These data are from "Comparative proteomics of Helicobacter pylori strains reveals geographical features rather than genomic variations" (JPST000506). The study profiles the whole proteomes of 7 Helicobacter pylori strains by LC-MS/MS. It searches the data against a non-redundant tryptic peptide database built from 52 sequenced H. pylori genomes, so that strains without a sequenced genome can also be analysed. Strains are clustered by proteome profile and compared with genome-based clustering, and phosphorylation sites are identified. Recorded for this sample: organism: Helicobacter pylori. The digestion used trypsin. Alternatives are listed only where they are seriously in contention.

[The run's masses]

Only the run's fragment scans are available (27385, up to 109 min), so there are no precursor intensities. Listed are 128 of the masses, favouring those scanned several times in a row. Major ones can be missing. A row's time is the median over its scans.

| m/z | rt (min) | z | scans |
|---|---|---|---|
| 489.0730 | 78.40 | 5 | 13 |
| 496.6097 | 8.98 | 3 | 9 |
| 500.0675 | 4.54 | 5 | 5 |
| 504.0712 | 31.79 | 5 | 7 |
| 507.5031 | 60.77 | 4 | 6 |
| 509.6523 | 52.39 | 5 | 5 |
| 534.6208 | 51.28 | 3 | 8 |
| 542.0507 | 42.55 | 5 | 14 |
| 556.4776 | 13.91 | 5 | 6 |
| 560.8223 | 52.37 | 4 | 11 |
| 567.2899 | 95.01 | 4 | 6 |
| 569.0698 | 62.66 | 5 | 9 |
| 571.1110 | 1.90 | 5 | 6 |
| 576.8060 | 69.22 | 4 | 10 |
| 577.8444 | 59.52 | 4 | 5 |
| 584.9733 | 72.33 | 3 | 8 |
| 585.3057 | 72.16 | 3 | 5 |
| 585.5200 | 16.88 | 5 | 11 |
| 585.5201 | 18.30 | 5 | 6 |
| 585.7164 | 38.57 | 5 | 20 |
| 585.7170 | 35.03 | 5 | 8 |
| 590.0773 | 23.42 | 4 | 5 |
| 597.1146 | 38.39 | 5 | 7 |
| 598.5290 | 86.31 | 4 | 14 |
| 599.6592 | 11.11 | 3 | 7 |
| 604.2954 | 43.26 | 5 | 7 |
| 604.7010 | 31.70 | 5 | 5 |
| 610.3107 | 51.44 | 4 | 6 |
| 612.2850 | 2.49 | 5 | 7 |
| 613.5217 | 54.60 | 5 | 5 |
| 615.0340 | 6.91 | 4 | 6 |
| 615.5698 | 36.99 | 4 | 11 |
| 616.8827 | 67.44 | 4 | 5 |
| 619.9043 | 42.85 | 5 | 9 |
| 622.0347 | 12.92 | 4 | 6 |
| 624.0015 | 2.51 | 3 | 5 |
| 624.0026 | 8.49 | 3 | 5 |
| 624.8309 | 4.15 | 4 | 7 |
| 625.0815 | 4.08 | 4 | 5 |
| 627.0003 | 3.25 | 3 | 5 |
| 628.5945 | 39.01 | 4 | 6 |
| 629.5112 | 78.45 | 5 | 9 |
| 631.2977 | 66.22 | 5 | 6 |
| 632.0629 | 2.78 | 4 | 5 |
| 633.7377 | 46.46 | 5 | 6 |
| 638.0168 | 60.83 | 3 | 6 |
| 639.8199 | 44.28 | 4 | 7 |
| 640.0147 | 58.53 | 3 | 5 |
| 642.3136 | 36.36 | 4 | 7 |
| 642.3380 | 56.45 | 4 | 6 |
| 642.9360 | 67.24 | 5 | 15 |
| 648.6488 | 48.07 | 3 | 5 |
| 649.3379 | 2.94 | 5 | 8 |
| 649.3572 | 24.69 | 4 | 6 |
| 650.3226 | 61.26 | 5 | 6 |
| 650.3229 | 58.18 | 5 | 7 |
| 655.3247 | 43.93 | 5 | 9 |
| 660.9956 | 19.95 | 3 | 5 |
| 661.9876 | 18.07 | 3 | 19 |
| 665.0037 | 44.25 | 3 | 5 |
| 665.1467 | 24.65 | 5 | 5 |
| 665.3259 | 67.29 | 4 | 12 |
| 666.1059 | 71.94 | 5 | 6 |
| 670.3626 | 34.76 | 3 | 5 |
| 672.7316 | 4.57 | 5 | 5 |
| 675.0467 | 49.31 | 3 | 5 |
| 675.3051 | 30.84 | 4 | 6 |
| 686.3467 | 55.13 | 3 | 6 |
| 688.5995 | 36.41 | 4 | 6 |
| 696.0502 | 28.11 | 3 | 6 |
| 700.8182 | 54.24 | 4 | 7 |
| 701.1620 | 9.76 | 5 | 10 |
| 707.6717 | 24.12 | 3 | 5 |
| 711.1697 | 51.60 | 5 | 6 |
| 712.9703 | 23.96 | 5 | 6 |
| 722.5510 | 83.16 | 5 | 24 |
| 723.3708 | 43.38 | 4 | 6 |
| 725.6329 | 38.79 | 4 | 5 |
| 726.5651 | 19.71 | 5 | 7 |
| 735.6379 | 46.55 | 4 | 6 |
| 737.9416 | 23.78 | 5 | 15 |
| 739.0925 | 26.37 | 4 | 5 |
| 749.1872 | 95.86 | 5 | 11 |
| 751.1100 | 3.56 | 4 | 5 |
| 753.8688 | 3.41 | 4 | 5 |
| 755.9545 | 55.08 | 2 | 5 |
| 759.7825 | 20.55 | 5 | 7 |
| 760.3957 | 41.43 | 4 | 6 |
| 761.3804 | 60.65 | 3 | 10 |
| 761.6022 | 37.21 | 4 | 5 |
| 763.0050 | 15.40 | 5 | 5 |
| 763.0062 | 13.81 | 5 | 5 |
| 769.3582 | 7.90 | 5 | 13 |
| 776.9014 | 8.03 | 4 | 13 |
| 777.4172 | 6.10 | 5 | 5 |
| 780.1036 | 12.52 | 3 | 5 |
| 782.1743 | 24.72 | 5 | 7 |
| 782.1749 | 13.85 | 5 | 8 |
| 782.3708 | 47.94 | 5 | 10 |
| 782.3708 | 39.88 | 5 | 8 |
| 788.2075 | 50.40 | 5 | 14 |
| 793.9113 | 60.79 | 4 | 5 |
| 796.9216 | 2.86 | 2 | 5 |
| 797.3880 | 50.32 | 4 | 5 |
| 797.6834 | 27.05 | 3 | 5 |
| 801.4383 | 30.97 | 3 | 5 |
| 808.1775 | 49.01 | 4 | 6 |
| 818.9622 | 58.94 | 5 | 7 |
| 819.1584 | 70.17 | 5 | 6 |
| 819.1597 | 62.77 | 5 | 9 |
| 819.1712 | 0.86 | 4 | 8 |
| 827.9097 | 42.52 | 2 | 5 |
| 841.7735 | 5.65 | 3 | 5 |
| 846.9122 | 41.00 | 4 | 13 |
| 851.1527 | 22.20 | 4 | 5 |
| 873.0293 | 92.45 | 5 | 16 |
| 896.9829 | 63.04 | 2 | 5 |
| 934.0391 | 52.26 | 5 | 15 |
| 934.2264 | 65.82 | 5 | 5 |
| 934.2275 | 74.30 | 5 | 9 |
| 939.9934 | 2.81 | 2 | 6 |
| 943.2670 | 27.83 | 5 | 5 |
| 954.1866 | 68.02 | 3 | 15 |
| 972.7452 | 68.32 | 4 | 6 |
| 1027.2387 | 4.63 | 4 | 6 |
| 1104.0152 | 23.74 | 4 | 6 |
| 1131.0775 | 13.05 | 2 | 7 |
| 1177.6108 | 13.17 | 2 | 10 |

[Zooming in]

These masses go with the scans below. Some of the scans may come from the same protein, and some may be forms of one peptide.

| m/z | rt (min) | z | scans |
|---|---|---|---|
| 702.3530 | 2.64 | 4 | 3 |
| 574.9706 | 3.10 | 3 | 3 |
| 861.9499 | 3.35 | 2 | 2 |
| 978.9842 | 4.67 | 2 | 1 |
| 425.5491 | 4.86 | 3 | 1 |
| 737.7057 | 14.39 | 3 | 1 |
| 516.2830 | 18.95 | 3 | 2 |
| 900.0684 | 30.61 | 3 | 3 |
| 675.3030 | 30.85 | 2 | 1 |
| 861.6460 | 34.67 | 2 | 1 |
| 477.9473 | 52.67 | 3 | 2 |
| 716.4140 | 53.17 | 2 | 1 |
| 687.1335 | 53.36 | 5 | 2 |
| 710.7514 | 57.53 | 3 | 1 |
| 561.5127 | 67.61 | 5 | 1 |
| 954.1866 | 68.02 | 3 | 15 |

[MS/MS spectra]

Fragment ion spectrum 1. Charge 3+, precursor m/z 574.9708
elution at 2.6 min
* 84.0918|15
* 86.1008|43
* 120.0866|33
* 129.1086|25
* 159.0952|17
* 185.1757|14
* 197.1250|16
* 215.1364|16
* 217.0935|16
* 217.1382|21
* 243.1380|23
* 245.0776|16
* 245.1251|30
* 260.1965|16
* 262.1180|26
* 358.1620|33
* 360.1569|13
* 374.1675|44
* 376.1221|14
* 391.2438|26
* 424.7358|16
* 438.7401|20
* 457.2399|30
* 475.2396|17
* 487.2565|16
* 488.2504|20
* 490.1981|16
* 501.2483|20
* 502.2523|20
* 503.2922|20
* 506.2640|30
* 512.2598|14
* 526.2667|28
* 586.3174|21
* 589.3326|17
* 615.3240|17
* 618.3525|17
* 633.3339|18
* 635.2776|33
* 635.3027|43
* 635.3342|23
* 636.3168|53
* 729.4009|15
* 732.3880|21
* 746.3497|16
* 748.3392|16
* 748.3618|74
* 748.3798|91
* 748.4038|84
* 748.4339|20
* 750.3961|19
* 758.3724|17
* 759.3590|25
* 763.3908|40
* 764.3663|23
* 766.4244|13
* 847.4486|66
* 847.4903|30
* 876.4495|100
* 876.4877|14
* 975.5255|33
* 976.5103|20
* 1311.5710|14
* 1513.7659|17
Leading candidate: FNKPFELVLEDMLK
Confidence in the match: confident, 99%
From: Aminodeoxyfutalosine synthase (mqnE, O25368)
Fragment matches:
260.1965,y2
391.2438,y3
506.2640,y4
635.3027,y5
748.3798,y6
847.4486,y7
262.1180,b2
763.3908,b6
876.4495,b7
438.7401,b7++
975.5255,b8
488.2504,y4-H2O
245.1251,y4-NH3++
746.3497,b6-NH3
358.1620,internal-LED
360.1569,internal-DML
374.1675,internal-PFE
487.2565,internal-PFEL

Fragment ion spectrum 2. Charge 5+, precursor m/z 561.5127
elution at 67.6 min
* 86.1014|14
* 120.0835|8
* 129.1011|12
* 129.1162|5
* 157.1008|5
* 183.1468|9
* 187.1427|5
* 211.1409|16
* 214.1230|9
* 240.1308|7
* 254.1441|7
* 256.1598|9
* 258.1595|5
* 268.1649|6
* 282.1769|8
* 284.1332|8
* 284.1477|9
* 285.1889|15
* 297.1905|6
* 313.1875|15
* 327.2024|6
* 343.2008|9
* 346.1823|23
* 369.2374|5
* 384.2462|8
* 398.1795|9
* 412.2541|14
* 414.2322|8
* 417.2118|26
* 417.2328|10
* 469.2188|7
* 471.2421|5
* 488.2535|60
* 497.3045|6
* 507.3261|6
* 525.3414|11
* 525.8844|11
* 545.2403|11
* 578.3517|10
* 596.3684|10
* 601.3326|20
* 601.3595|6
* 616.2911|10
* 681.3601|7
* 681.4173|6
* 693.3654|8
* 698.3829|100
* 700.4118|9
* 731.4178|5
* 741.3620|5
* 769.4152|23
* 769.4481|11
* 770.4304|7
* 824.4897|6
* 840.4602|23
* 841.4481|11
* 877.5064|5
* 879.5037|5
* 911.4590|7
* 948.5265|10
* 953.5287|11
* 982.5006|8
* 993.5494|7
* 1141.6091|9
Leading candidate: GVGVVIAPWNFPVGISVGTIAAPLAAGNR
Confidence in the match: fairly confident, 90%
From: L-glutamate gamma-semialdehyde dehydrogenase (F7218_02085, A0A7K1NZN3)
Fragment matches:
346.1823,y3
417.2118,y4
488.2535,y5
601.3326,y6
698.3829,y7
769.4152,y8
840.4602,y9
953.5287,y10
313.1875,b4
412.2541,b5
525.3414,b6
596.3684,b7
879.5037,b9
993.5494,b10
681.3601,y7-NH3
507.3261,b6-H2O
578.3517,b7-H2O
129.1011,a2
285.1889,a4
183.1468,internal-PL-CO
211.1409,internal-PL
240.1308,internal-AAP
398.1795,internal-PWN
469.2188,internal-APWN
120.0835,Imm-F

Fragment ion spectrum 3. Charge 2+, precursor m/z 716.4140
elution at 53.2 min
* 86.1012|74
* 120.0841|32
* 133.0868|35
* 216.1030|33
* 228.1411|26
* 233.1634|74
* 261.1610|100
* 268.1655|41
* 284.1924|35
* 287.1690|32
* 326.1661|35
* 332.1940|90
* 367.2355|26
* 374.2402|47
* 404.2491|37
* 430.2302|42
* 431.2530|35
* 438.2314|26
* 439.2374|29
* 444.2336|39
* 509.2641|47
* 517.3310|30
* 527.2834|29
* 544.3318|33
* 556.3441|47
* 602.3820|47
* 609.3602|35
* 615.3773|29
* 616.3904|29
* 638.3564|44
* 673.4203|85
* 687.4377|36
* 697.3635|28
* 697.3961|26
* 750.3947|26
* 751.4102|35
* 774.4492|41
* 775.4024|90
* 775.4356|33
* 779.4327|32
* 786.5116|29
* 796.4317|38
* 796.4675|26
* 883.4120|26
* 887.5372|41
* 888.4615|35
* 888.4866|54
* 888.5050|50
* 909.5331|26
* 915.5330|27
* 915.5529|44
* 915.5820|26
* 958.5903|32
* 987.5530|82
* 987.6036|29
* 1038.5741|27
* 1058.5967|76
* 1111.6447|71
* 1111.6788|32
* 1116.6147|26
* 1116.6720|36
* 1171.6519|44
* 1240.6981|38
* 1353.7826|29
Leading candidate: LFLAVLC[Carbamidomethyl]ALVGQK
Confidence in the match: confident, 99%
From: Polyprenyl synthetase family protein (HGK51_04505, A0ABD7CD91)
Fragment matches:
332.1940,y3
431.2530,y4
544.3318,y5
615.3773,y6
775.4024,y7
987.5530,y9
1058.5967,y10
261.1610,b2
374.2402,b3
888.5050,b8
233.1634,a2
284.1924,internal-LAV

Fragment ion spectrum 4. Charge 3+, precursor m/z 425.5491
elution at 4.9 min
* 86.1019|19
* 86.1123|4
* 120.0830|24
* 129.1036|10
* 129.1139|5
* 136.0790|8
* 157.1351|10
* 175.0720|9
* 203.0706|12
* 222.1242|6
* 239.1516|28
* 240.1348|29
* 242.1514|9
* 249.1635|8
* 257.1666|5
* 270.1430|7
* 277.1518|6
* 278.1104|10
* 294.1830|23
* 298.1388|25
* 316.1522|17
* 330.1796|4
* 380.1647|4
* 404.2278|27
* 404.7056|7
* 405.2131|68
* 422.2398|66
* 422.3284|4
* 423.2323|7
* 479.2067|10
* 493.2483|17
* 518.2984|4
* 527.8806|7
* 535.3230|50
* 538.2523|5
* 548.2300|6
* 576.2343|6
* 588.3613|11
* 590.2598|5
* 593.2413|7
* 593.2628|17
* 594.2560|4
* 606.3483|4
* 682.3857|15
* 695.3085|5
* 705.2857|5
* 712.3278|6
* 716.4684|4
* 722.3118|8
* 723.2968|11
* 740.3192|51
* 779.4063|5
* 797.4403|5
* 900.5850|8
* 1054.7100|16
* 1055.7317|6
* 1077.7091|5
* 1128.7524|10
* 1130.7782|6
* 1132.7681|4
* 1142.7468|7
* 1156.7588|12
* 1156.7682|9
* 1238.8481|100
Leading candidate: DSLYNFIQKF
Confidence in the match: confident, 99%
From: Aminodeoxyfutalosine synthase (mqnE, O25368)
Fragment matches:
294.1830,y2
422.2398,y3
535.3230,y4
682.3857,y5
316.1522,b3
479.2067,b4
593.2628,b5
740.3192,b6
277.1518,y2-NH3
404.2278,y3-H2O
405.2131,y3-NH3
518.2984,y4-NH3
779.4063,y6-NH3
298.1388,b3-H2O
576.2343,b5-NH3
722.3118,b6-H2O
723.2968,b6-NH3
175.0720,a2
712.3278,a6
242.1514,internal-IQ
120.0830,Imm-F

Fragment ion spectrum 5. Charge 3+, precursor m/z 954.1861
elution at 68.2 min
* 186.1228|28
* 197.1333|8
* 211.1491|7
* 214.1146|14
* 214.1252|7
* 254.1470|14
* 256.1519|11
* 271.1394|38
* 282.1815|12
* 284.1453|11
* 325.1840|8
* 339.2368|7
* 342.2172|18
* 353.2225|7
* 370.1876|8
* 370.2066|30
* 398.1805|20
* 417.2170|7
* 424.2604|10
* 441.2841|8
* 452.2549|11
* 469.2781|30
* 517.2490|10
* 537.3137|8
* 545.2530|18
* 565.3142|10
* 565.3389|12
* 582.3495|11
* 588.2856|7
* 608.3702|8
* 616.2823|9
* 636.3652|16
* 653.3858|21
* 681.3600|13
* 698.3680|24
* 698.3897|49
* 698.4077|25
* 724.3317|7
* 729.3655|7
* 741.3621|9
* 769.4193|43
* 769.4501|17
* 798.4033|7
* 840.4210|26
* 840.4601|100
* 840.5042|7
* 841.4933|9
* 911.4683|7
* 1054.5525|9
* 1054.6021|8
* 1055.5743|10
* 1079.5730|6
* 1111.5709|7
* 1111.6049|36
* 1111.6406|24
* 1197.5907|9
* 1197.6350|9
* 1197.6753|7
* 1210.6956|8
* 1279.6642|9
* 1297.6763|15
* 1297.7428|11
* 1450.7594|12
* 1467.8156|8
Against scan 2, the neutral mass is about 57.01 Da heavier. The peaks in common include scan 2's y4, y7, y8 and y9. Shifted by that mass: scan 2's b4 to 370.2066, b6 to 582.3495, b7 to 653.3858.
Leading candidate: [Carbamidomethyl]-GVGVVIAPWNFPVGISVGTIAAPLAAGNR
Confidence in the match: leaning, 75%
Next best: something else, doubtful, 25%
From: L-glutamate gamma-semialdehyde dehydrogenase (F7218_02085, A0A7K1NZN3), if the peptide is right
Fragment matches:
417.2170,y4
698.3897,y7
769.4193,y8
840.4601,y9
1054.6021,y11
1111.6049,y12
1210.6956,y13
1297.7428,y14
1467.8156,y16
214.1146,b2
271.1394,b3
370.2066,b4
469.2781,b5
582.3495,b6
653.3858,b7
1197.6350,b11
1450.7594,b14
681.3600,y7-NH3
186.1228,a2
254.1470,internal-PVG
282.1815,internal-IAP
398.1805,internal-PWN
741.3621,internal-PWNFPV

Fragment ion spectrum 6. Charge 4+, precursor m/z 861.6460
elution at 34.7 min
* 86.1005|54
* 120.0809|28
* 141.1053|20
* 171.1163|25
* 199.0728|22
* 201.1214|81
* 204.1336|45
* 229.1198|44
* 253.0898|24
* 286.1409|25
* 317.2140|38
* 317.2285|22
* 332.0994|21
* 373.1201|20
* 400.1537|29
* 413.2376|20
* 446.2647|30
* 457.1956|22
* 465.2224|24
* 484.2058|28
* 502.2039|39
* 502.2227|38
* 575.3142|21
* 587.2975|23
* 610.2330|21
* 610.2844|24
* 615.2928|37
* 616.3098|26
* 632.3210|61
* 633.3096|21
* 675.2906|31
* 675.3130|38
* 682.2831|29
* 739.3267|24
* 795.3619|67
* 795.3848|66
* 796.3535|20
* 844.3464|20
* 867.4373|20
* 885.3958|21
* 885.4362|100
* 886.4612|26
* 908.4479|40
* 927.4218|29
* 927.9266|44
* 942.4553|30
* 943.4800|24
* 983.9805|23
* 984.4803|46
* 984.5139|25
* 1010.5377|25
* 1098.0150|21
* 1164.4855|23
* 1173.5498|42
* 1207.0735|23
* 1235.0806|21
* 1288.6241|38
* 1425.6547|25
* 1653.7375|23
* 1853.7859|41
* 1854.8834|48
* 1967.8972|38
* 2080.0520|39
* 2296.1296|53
Leading candidate: no peptide assigned

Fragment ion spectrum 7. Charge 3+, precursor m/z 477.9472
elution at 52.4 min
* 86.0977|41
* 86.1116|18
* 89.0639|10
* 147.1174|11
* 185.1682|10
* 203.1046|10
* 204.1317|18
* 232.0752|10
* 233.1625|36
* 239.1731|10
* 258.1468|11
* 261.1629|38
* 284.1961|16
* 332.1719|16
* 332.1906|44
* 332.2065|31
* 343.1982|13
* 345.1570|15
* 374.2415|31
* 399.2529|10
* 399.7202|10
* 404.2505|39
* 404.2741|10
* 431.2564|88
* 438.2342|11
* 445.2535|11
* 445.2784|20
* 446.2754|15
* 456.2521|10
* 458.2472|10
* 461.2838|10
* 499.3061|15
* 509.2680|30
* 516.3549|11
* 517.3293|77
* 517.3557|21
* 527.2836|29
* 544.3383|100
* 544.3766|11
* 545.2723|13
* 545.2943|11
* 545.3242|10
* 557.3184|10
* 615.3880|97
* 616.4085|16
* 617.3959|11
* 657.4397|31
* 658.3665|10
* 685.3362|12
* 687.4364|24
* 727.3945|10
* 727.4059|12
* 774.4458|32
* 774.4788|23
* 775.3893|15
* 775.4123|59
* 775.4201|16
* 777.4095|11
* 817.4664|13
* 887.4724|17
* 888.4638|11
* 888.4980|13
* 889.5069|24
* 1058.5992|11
The same neutral mass as scan 3, in a different charge state. Recurring here: that scan's b3, b8, y3, y4, y5, y6, y7 and y10.
Leading candidate: LFLAVLC[Carbamidomethyl]ALVGQK
Confidence in the match: confident, 99%
From: Polyprenyl synthetase family protein (HGK51_04505, A0ABD7CD91)
Fragment matches:
332.1906,y3
431.2564,y4
544.3383,y5
615.3880,y6
775.4123,y7
1058.5992,y10
261.1629,b2
374.2415,b3
445.2784,b4
657.4397,b6
817.4664,b7
888.4980,b8
258.1468,y2-NH3
233.1625,a2
232.0752,internal-C[Carbamidomethyl]A
284.1961,internal-LAV
345.1570,internal-LC[Carbamidomethyl]A
86.0977,Imm-L/I

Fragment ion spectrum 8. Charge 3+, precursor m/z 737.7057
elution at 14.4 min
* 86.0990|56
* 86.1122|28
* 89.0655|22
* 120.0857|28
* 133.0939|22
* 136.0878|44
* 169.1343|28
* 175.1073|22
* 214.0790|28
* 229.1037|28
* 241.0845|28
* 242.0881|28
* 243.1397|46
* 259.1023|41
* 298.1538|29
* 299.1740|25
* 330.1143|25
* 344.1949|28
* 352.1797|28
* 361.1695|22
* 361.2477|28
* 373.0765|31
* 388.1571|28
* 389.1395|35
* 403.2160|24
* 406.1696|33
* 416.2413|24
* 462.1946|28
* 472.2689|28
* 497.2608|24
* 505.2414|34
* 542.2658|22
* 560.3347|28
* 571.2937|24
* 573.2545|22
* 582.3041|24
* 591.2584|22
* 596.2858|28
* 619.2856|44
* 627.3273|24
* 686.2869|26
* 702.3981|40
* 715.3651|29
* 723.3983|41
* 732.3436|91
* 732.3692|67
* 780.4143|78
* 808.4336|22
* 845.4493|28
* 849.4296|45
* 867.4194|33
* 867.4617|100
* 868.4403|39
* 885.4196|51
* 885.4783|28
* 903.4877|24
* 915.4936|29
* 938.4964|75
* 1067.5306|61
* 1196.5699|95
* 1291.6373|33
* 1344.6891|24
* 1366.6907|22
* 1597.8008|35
Leading candidate: [Carbamidomethyl]-NSFVNLLGLEEASGYAQTLK
Confidence in the match: leaning, 70%
Next best: something else, doubtful, 30%
From: Polyprenyl synthetase family protein (HGK51_04505, A0ABD7CD91), if the peptide is right
Fragment matches:
361.2477,y3
560.3347,y5
723.3983,y6
780.4143,y7
867.4617,y8
938.4964,y9
1067.5306,y10
1196.5699,y11
1366.6907,y13
903.4877,y17++
259.1023,b2
406.1696,b3
505.2414,b4
619.2856,b5
732.3692,b6
845.4493,b7
1344.6891,b12
472.2689,y4-NH3
849.4296,y8-H2O
1291.6373,y12-H2O
388.1571,b3-H2O
389.1395,b3-NH3
86.0990,Imm-L/I

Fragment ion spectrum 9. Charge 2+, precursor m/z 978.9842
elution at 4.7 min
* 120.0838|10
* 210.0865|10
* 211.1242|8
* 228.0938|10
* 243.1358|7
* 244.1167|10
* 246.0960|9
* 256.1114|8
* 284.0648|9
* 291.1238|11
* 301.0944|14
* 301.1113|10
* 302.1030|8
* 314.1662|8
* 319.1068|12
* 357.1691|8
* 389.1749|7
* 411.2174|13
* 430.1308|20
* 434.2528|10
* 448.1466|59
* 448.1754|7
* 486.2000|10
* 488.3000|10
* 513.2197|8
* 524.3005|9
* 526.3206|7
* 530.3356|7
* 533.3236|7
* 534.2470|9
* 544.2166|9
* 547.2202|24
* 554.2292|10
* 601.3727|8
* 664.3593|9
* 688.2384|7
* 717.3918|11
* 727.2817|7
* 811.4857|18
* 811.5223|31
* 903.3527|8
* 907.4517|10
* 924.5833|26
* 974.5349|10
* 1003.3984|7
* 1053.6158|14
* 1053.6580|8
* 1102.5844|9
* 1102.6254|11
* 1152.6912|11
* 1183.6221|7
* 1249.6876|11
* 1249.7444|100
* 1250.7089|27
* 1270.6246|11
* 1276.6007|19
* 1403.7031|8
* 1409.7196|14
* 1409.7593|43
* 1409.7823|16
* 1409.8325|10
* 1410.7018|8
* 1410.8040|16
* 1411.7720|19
Leading candidate: GVSYFDWGASGLASALVEK
Confidence in the match: tentative, 60%
Next best: something else, tentative, 40%
From: Aminotransferase class V-fold PLP-dependent enzyme (HG562_05070, A0AAE7TRI4), if the peptide is right
Fragment matches:
488.3000,y4
974.5349,y10
1102.6254,y12
1403.7031,y14
389.1749,b4-H2O

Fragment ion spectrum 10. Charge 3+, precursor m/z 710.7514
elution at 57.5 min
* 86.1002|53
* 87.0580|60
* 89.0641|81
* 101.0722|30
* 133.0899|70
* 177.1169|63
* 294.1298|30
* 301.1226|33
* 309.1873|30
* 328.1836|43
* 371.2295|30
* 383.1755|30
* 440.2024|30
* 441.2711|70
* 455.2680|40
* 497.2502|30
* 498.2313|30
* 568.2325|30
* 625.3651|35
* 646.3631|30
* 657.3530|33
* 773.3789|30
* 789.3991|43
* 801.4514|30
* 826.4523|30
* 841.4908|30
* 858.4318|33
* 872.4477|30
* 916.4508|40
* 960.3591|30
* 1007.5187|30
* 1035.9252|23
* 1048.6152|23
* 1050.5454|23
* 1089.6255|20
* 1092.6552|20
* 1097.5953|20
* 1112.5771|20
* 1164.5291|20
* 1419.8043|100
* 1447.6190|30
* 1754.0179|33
Leading candidate: GVLFISMGIILIC[Carbamidomethyl]LALLGAR
Confidence in the match: doubtful, 35%
Next best: something else, leaning, 65%
From: Urease accessory protein UreH-like transmembrane domain-containing protein (C2842_04395, A0AAC8N0I7), if the peptide is right
Fragment matches: none made

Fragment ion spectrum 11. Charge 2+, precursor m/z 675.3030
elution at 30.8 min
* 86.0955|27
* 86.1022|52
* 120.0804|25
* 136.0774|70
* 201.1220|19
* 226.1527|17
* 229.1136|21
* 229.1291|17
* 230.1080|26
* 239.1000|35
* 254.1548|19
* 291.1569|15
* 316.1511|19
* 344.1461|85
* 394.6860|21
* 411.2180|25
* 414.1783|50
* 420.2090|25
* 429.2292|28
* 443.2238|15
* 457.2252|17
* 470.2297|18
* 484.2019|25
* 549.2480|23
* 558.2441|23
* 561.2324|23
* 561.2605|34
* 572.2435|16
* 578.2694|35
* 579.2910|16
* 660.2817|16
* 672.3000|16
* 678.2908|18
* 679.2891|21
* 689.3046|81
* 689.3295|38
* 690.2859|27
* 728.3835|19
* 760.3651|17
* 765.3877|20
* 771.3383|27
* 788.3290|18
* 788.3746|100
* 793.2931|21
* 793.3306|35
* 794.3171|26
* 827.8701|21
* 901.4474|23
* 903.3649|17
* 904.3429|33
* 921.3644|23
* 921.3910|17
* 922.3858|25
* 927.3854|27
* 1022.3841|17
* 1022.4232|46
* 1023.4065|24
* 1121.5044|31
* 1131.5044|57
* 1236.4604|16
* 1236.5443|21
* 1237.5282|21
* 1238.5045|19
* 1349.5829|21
Leading candidate: IDVTQDEEESGK
Confidence in the match: confident, 99%
From: Polyprenyl synthetase family protein (HGK51_04505, A0ABD7CD91)
Fragment matches:
420.2090,y4
549.2480,y5
678.2908,y6
793.3306,y7
921.3910,y8
1022.4232,y9
1121.5044,y10
561.2605,y10++
1236.5443,y11
429.2292,b4
660.2817,y6-H2O
903.3649,y8-H2O
904.3429,y8-NH3
411.2180,b4-H2O
201.1220,a2
316.1511,internal-DVT
86.0955,Imm-L/I

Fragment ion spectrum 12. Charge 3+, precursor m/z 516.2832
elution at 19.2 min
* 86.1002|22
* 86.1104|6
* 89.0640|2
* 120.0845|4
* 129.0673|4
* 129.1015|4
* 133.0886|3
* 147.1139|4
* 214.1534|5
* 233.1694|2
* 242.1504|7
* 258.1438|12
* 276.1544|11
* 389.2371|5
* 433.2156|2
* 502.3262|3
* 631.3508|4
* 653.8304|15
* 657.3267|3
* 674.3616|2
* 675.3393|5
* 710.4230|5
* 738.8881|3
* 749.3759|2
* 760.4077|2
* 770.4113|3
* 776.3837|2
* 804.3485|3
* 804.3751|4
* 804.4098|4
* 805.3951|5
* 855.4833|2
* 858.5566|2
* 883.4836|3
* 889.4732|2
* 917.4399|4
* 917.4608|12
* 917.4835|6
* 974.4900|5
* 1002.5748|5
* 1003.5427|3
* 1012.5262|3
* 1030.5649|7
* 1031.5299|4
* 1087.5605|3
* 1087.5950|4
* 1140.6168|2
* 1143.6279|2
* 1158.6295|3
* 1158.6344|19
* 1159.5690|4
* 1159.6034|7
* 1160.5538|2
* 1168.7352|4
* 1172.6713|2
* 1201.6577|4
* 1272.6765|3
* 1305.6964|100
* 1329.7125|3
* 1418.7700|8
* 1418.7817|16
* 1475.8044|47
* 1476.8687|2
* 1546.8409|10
Leading candidate: AGIFERLEELIEK
Confidence in the match: confident, 99%
From: NADH-ubiquinone oxidoreductase subunit E (AA973_05730, A0A024C3Q2)
Fragment matches:
147.1139,y1
276.1544,y2
389.2371,y3
502.3262,y4
760.4077,y6
1158.6344,y9
1305.6964,y10
1418.7817,y11
1475.8044,y12
129.0673,b2
242.1504,b3
674.3616,b6
1158.6295,b10
129.1015,y1-H2O
258.1438,y2-H2O
855.4833,y7-H2O
657.3267,b6-NH3
770.4113,b7-NH3
1140.6168,b10-H2O
214.1534,a3
1546.8409,parent
433.2156,internal-FER

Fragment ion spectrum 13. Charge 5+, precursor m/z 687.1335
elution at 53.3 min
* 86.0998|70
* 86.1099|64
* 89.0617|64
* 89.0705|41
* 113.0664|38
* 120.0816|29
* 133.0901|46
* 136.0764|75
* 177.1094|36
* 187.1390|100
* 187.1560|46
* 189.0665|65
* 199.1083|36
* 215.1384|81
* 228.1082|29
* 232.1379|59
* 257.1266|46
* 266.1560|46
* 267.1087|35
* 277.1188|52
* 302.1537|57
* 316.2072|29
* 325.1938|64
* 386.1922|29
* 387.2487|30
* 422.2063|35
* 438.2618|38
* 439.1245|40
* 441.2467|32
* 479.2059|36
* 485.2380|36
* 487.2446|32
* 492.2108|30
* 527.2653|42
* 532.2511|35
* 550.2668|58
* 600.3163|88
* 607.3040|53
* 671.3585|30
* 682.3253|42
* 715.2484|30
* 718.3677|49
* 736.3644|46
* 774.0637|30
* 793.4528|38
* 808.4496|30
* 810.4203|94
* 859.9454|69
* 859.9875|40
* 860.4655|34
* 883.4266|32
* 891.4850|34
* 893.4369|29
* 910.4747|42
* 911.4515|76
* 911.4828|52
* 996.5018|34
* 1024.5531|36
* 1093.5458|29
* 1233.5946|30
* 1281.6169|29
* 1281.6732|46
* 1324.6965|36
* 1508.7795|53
Leading candidate: GMILGQALDC[Carbamidomethyl]YFENTPLNLEQLTFLHEHK
Confidence in the match: fairly confident, 90%
From: Polyprenyl synthetase family protein (HGK51_04505, A0ABD7CD91)
Fragment matches:
550.2668,y4
810.4203,y6
911.4828,y7
1024.5531,y8
1281.6732,y10
1508.7795,y12
910.4747,y15++
883.4266,y21+++
189.0665,b2
302.1537,b3
600.3163,b6
671.3585,b7
439.1245,internal-DC[Carbamidomethyl]Y
492.2108,internal-FENT
120.0816,Imm-F
136.0764,Imm-Y

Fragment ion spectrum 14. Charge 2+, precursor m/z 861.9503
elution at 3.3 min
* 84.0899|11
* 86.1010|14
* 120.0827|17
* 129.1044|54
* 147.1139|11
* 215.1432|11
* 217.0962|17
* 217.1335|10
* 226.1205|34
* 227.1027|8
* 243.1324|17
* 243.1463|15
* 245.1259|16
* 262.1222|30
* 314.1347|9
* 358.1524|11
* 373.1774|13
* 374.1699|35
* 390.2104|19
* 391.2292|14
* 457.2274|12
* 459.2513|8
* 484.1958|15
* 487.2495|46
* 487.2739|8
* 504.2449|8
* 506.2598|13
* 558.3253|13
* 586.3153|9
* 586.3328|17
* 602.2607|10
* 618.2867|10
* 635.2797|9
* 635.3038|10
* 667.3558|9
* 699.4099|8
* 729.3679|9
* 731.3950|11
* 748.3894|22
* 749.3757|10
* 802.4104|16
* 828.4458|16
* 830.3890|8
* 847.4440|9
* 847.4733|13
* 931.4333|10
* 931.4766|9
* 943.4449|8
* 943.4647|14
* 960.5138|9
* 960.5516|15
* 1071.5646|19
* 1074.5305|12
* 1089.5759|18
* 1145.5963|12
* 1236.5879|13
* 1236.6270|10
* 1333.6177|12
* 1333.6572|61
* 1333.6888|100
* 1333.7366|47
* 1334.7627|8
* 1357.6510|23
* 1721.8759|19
The same neutral mass as scan 1, in a different charge state. The peaks in common include scan 1's b2, y4, y5 and y6.
Leading candidate: FNKPFELVLEDMLK
Confidence in the match: confident, 99%
From: Aminodeoxyfutalosine synthase (mqnE, O25368)
Fragment matches:
147.1139,y1
506.2598,y4
635.3038,y5
748.3894,y6
847.4733,y7
960.5516,y8
1089.5759,y9
1333.6888,y11
667.3558,y11++
731.3950,y12++
262.1222,b2
390.2104,b3
487.2739,b4
618.2867,y5-NH3
1071.5646,y9-H2O
374.1699,internal-PFE
457.2274,internal-VLED
699.4099,internal-PFELVL
120.0827,Imm-F

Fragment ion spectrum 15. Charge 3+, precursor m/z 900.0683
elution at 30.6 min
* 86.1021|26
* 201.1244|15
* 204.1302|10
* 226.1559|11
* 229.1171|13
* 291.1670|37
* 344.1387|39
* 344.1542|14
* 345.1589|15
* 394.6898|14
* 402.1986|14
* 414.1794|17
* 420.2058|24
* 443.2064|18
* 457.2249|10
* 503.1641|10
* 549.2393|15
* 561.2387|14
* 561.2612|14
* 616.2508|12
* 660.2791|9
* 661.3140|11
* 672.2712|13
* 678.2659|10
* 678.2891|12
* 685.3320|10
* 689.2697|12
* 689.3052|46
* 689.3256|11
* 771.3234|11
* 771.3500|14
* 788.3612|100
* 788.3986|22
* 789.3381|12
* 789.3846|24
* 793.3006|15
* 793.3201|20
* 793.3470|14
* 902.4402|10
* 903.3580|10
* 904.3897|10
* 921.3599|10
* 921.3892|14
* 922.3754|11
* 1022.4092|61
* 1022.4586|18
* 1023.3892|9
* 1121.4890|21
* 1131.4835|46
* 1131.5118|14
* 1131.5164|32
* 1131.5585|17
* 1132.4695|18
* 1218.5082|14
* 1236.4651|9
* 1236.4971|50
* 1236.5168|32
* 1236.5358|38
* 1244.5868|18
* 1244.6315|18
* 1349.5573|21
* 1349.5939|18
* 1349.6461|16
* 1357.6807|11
Leading candidate: [Carbamidomethyl]-MGLC[Carbamidomethyl]FQVLDDIIDVTQDEEESGK
Confidence in the match: doubtful, 25%
Next best: MGLC[Carbamidomethyl]FQVLD[Carbamidomethyl]DIIDVTQDEEESGK, doubtful, 15%; MGLC[Carbamidomethyl]FQVLDD[Carbamidomethyl]IIDVTQDEEESGK, doubtful, 10%; something else, tentative, 50%
Localization is not certain.
From: Polyprenyl synthetase family protein (HGK51_04505, A0ABD7CD91), if the peptide is right
Fragment matches (first sequence):
204.1302,y2
291.1670,y3
420.2058,y4
678.2891,y6
793.3201,y7
921.3892,y8
1022.4092,y9
1121.4890,y10
561.2612,y10++
1236.5168,y11
1349.5939,y12
1236.5358,b10
1349.6461,b11
402.1986,y4-H2O
660.2791,y6-H2O
903.3580,y8-H2O
1218.5082,b10-H2O
457.2249,internal-LDDI

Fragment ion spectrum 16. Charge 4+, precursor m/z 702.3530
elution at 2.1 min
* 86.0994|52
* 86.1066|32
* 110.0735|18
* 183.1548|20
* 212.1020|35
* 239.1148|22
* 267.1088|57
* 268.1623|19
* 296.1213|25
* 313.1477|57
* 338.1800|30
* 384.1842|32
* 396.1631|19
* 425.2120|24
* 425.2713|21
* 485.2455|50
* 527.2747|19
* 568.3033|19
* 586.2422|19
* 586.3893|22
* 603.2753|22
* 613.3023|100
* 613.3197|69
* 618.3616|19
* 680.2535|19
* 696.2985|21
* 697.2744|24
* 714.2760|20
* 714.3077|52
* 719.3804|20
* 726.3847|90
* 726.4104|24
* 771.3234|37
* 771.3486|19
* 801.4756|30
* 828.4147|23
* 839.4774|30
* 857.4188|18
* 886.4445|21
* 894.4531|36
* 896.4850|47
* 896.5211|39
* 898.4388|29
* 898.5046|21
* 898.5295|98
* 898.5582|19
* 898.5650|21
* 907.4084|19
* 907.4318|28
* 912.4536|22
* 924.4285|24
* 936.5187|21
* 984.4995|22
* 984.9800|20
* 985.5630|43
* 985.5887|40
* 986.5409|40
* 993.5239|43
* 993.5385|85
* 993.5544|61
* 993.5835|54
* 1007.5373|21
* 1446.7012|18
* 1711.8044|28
Leading candidate: HEFIDELPLREEFGTPGLLQFYR
Confidence in the match: fairly confident, 90%
From: Aminotransferase class V-fold PLP-dependent enzyme (HG562_05070, A0AAE7TRI4)
Fragment matches:
338.1800,y2
485.2455,y3
613.3023,y4
726.3847,y5
839.4774,y6
896.4850,y7
993.5544,y8
267.1088,b2
771.3234,b6
907.4318,b15++
396.1631,b3-H2O
898.4388,b15-H2O++
239.1148,a2
268.1623,internal-PGL
313.1477,internal-GTPG
110.0735,Imm-H

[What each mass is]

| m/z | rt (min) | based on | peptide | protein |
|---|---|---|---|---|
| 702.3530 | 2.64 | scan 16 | HEFIDELPLREEFGTPGLLQFYR | Aminotransferase class V-fold PLP-dependent enzyme (A0AAE7TRI4) |
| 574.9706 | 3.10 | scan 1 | FNKPFELVLEDMLK | mqnE |
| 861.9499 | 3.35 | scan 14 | FNKPFELVLEDMLK | mqnE |
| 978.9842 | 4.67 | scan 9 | GVSYFDWGASGLASALVEK (uncertain) | Aminotransferase class V-fold PLP-dependent enzyme (A0AAE7TRI4), if the peptide is right |
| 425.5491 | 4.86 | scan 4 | DSLYNFIQKF | mqnE |
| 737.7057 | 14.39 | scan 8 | [Carbamidomethyl]-NSFVNLLGLEEASGYAQTLK (uncertain) | Polyprenyl synthetase family protein (A0ABD7CD91), if the peptide is right |
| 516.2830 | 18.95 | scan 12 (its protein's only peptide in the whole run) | AGIFERLEELIEK | NADH-ubiquinone oxidoreductase subunit E (A0A024C3Q2) (rests on one peptide) |
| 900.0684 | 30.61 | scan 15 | [Carbamidomethyl]-MGLC[Carbamidomethyl]FQVLDDIIDVTQDEEESGK (only a guess) | Polyprenyl synthetase family protein (A0ABD7CD91), if the peptide is right |
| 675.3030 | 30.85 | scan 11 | IDVTQDEEESGK | Polyprenyl synthetase family protein (A0ABD7CD91) |
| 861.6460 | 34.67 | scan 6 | not assigned | - |
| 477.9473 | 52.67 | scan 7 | LFLAVLC[Carbamidomethyl]ALVGQK | Polyprenyl synthetase family protein (A0ABD7CD91) |
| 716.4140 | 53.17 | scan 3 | LFLAVLC[Carbamidomethyl]ALVGQK | Polyprenyl synthetase family protein (A0ABD7CD91) |
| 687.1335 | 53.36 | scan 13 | GMILGQALDC[Carbamidomethyl]YFENTPLNLEQLTFLHEHK | Polyprenyl synthetase family protein (A0ABD7CD91) |
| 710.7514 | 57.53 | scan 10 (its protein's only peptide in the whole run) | GVLFISMGIILIC[Carbamidomethyl]LALLGAR (only a guess) | Urease accessory protein UreH-like transmembrane domain-containing protein (A0AAC8N0I7), if the peptide is right (rests on one peptide) |
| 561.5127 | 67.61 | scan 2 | GVGVVIAPWNFPVGISVGTIAAPLAAGNR | L-glutamate gamma-semialdehyde dehydrogenase (A0A7K1NZN3) |
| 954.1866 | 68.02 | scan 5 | [Carbamidomethyl]-GVGVVIAPWNFPVGISVGTIAAPLAAGNR (uncertain) | L-glutamate gamma-semialdehyde dehydrogenase (A0A7K1NZN3), if the peptide is right |

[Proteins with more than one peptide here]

- Scans 1, 4 and 14: 2 peptides of Aminodeoxyfutalosine synthase (mqnE, O25368). These scans cover residues 146-159 and 351-360 of its 360 residues.
- Scans 3, 7, 11 and 13: 3 peptides of Polyprenyl synthetase family protein (HGK51_04505, A0ABD7CD91). These scans cover residues 53-65, 158-186 and 231-242 of its 303 residues. Scans 8 and 15 may belong here too.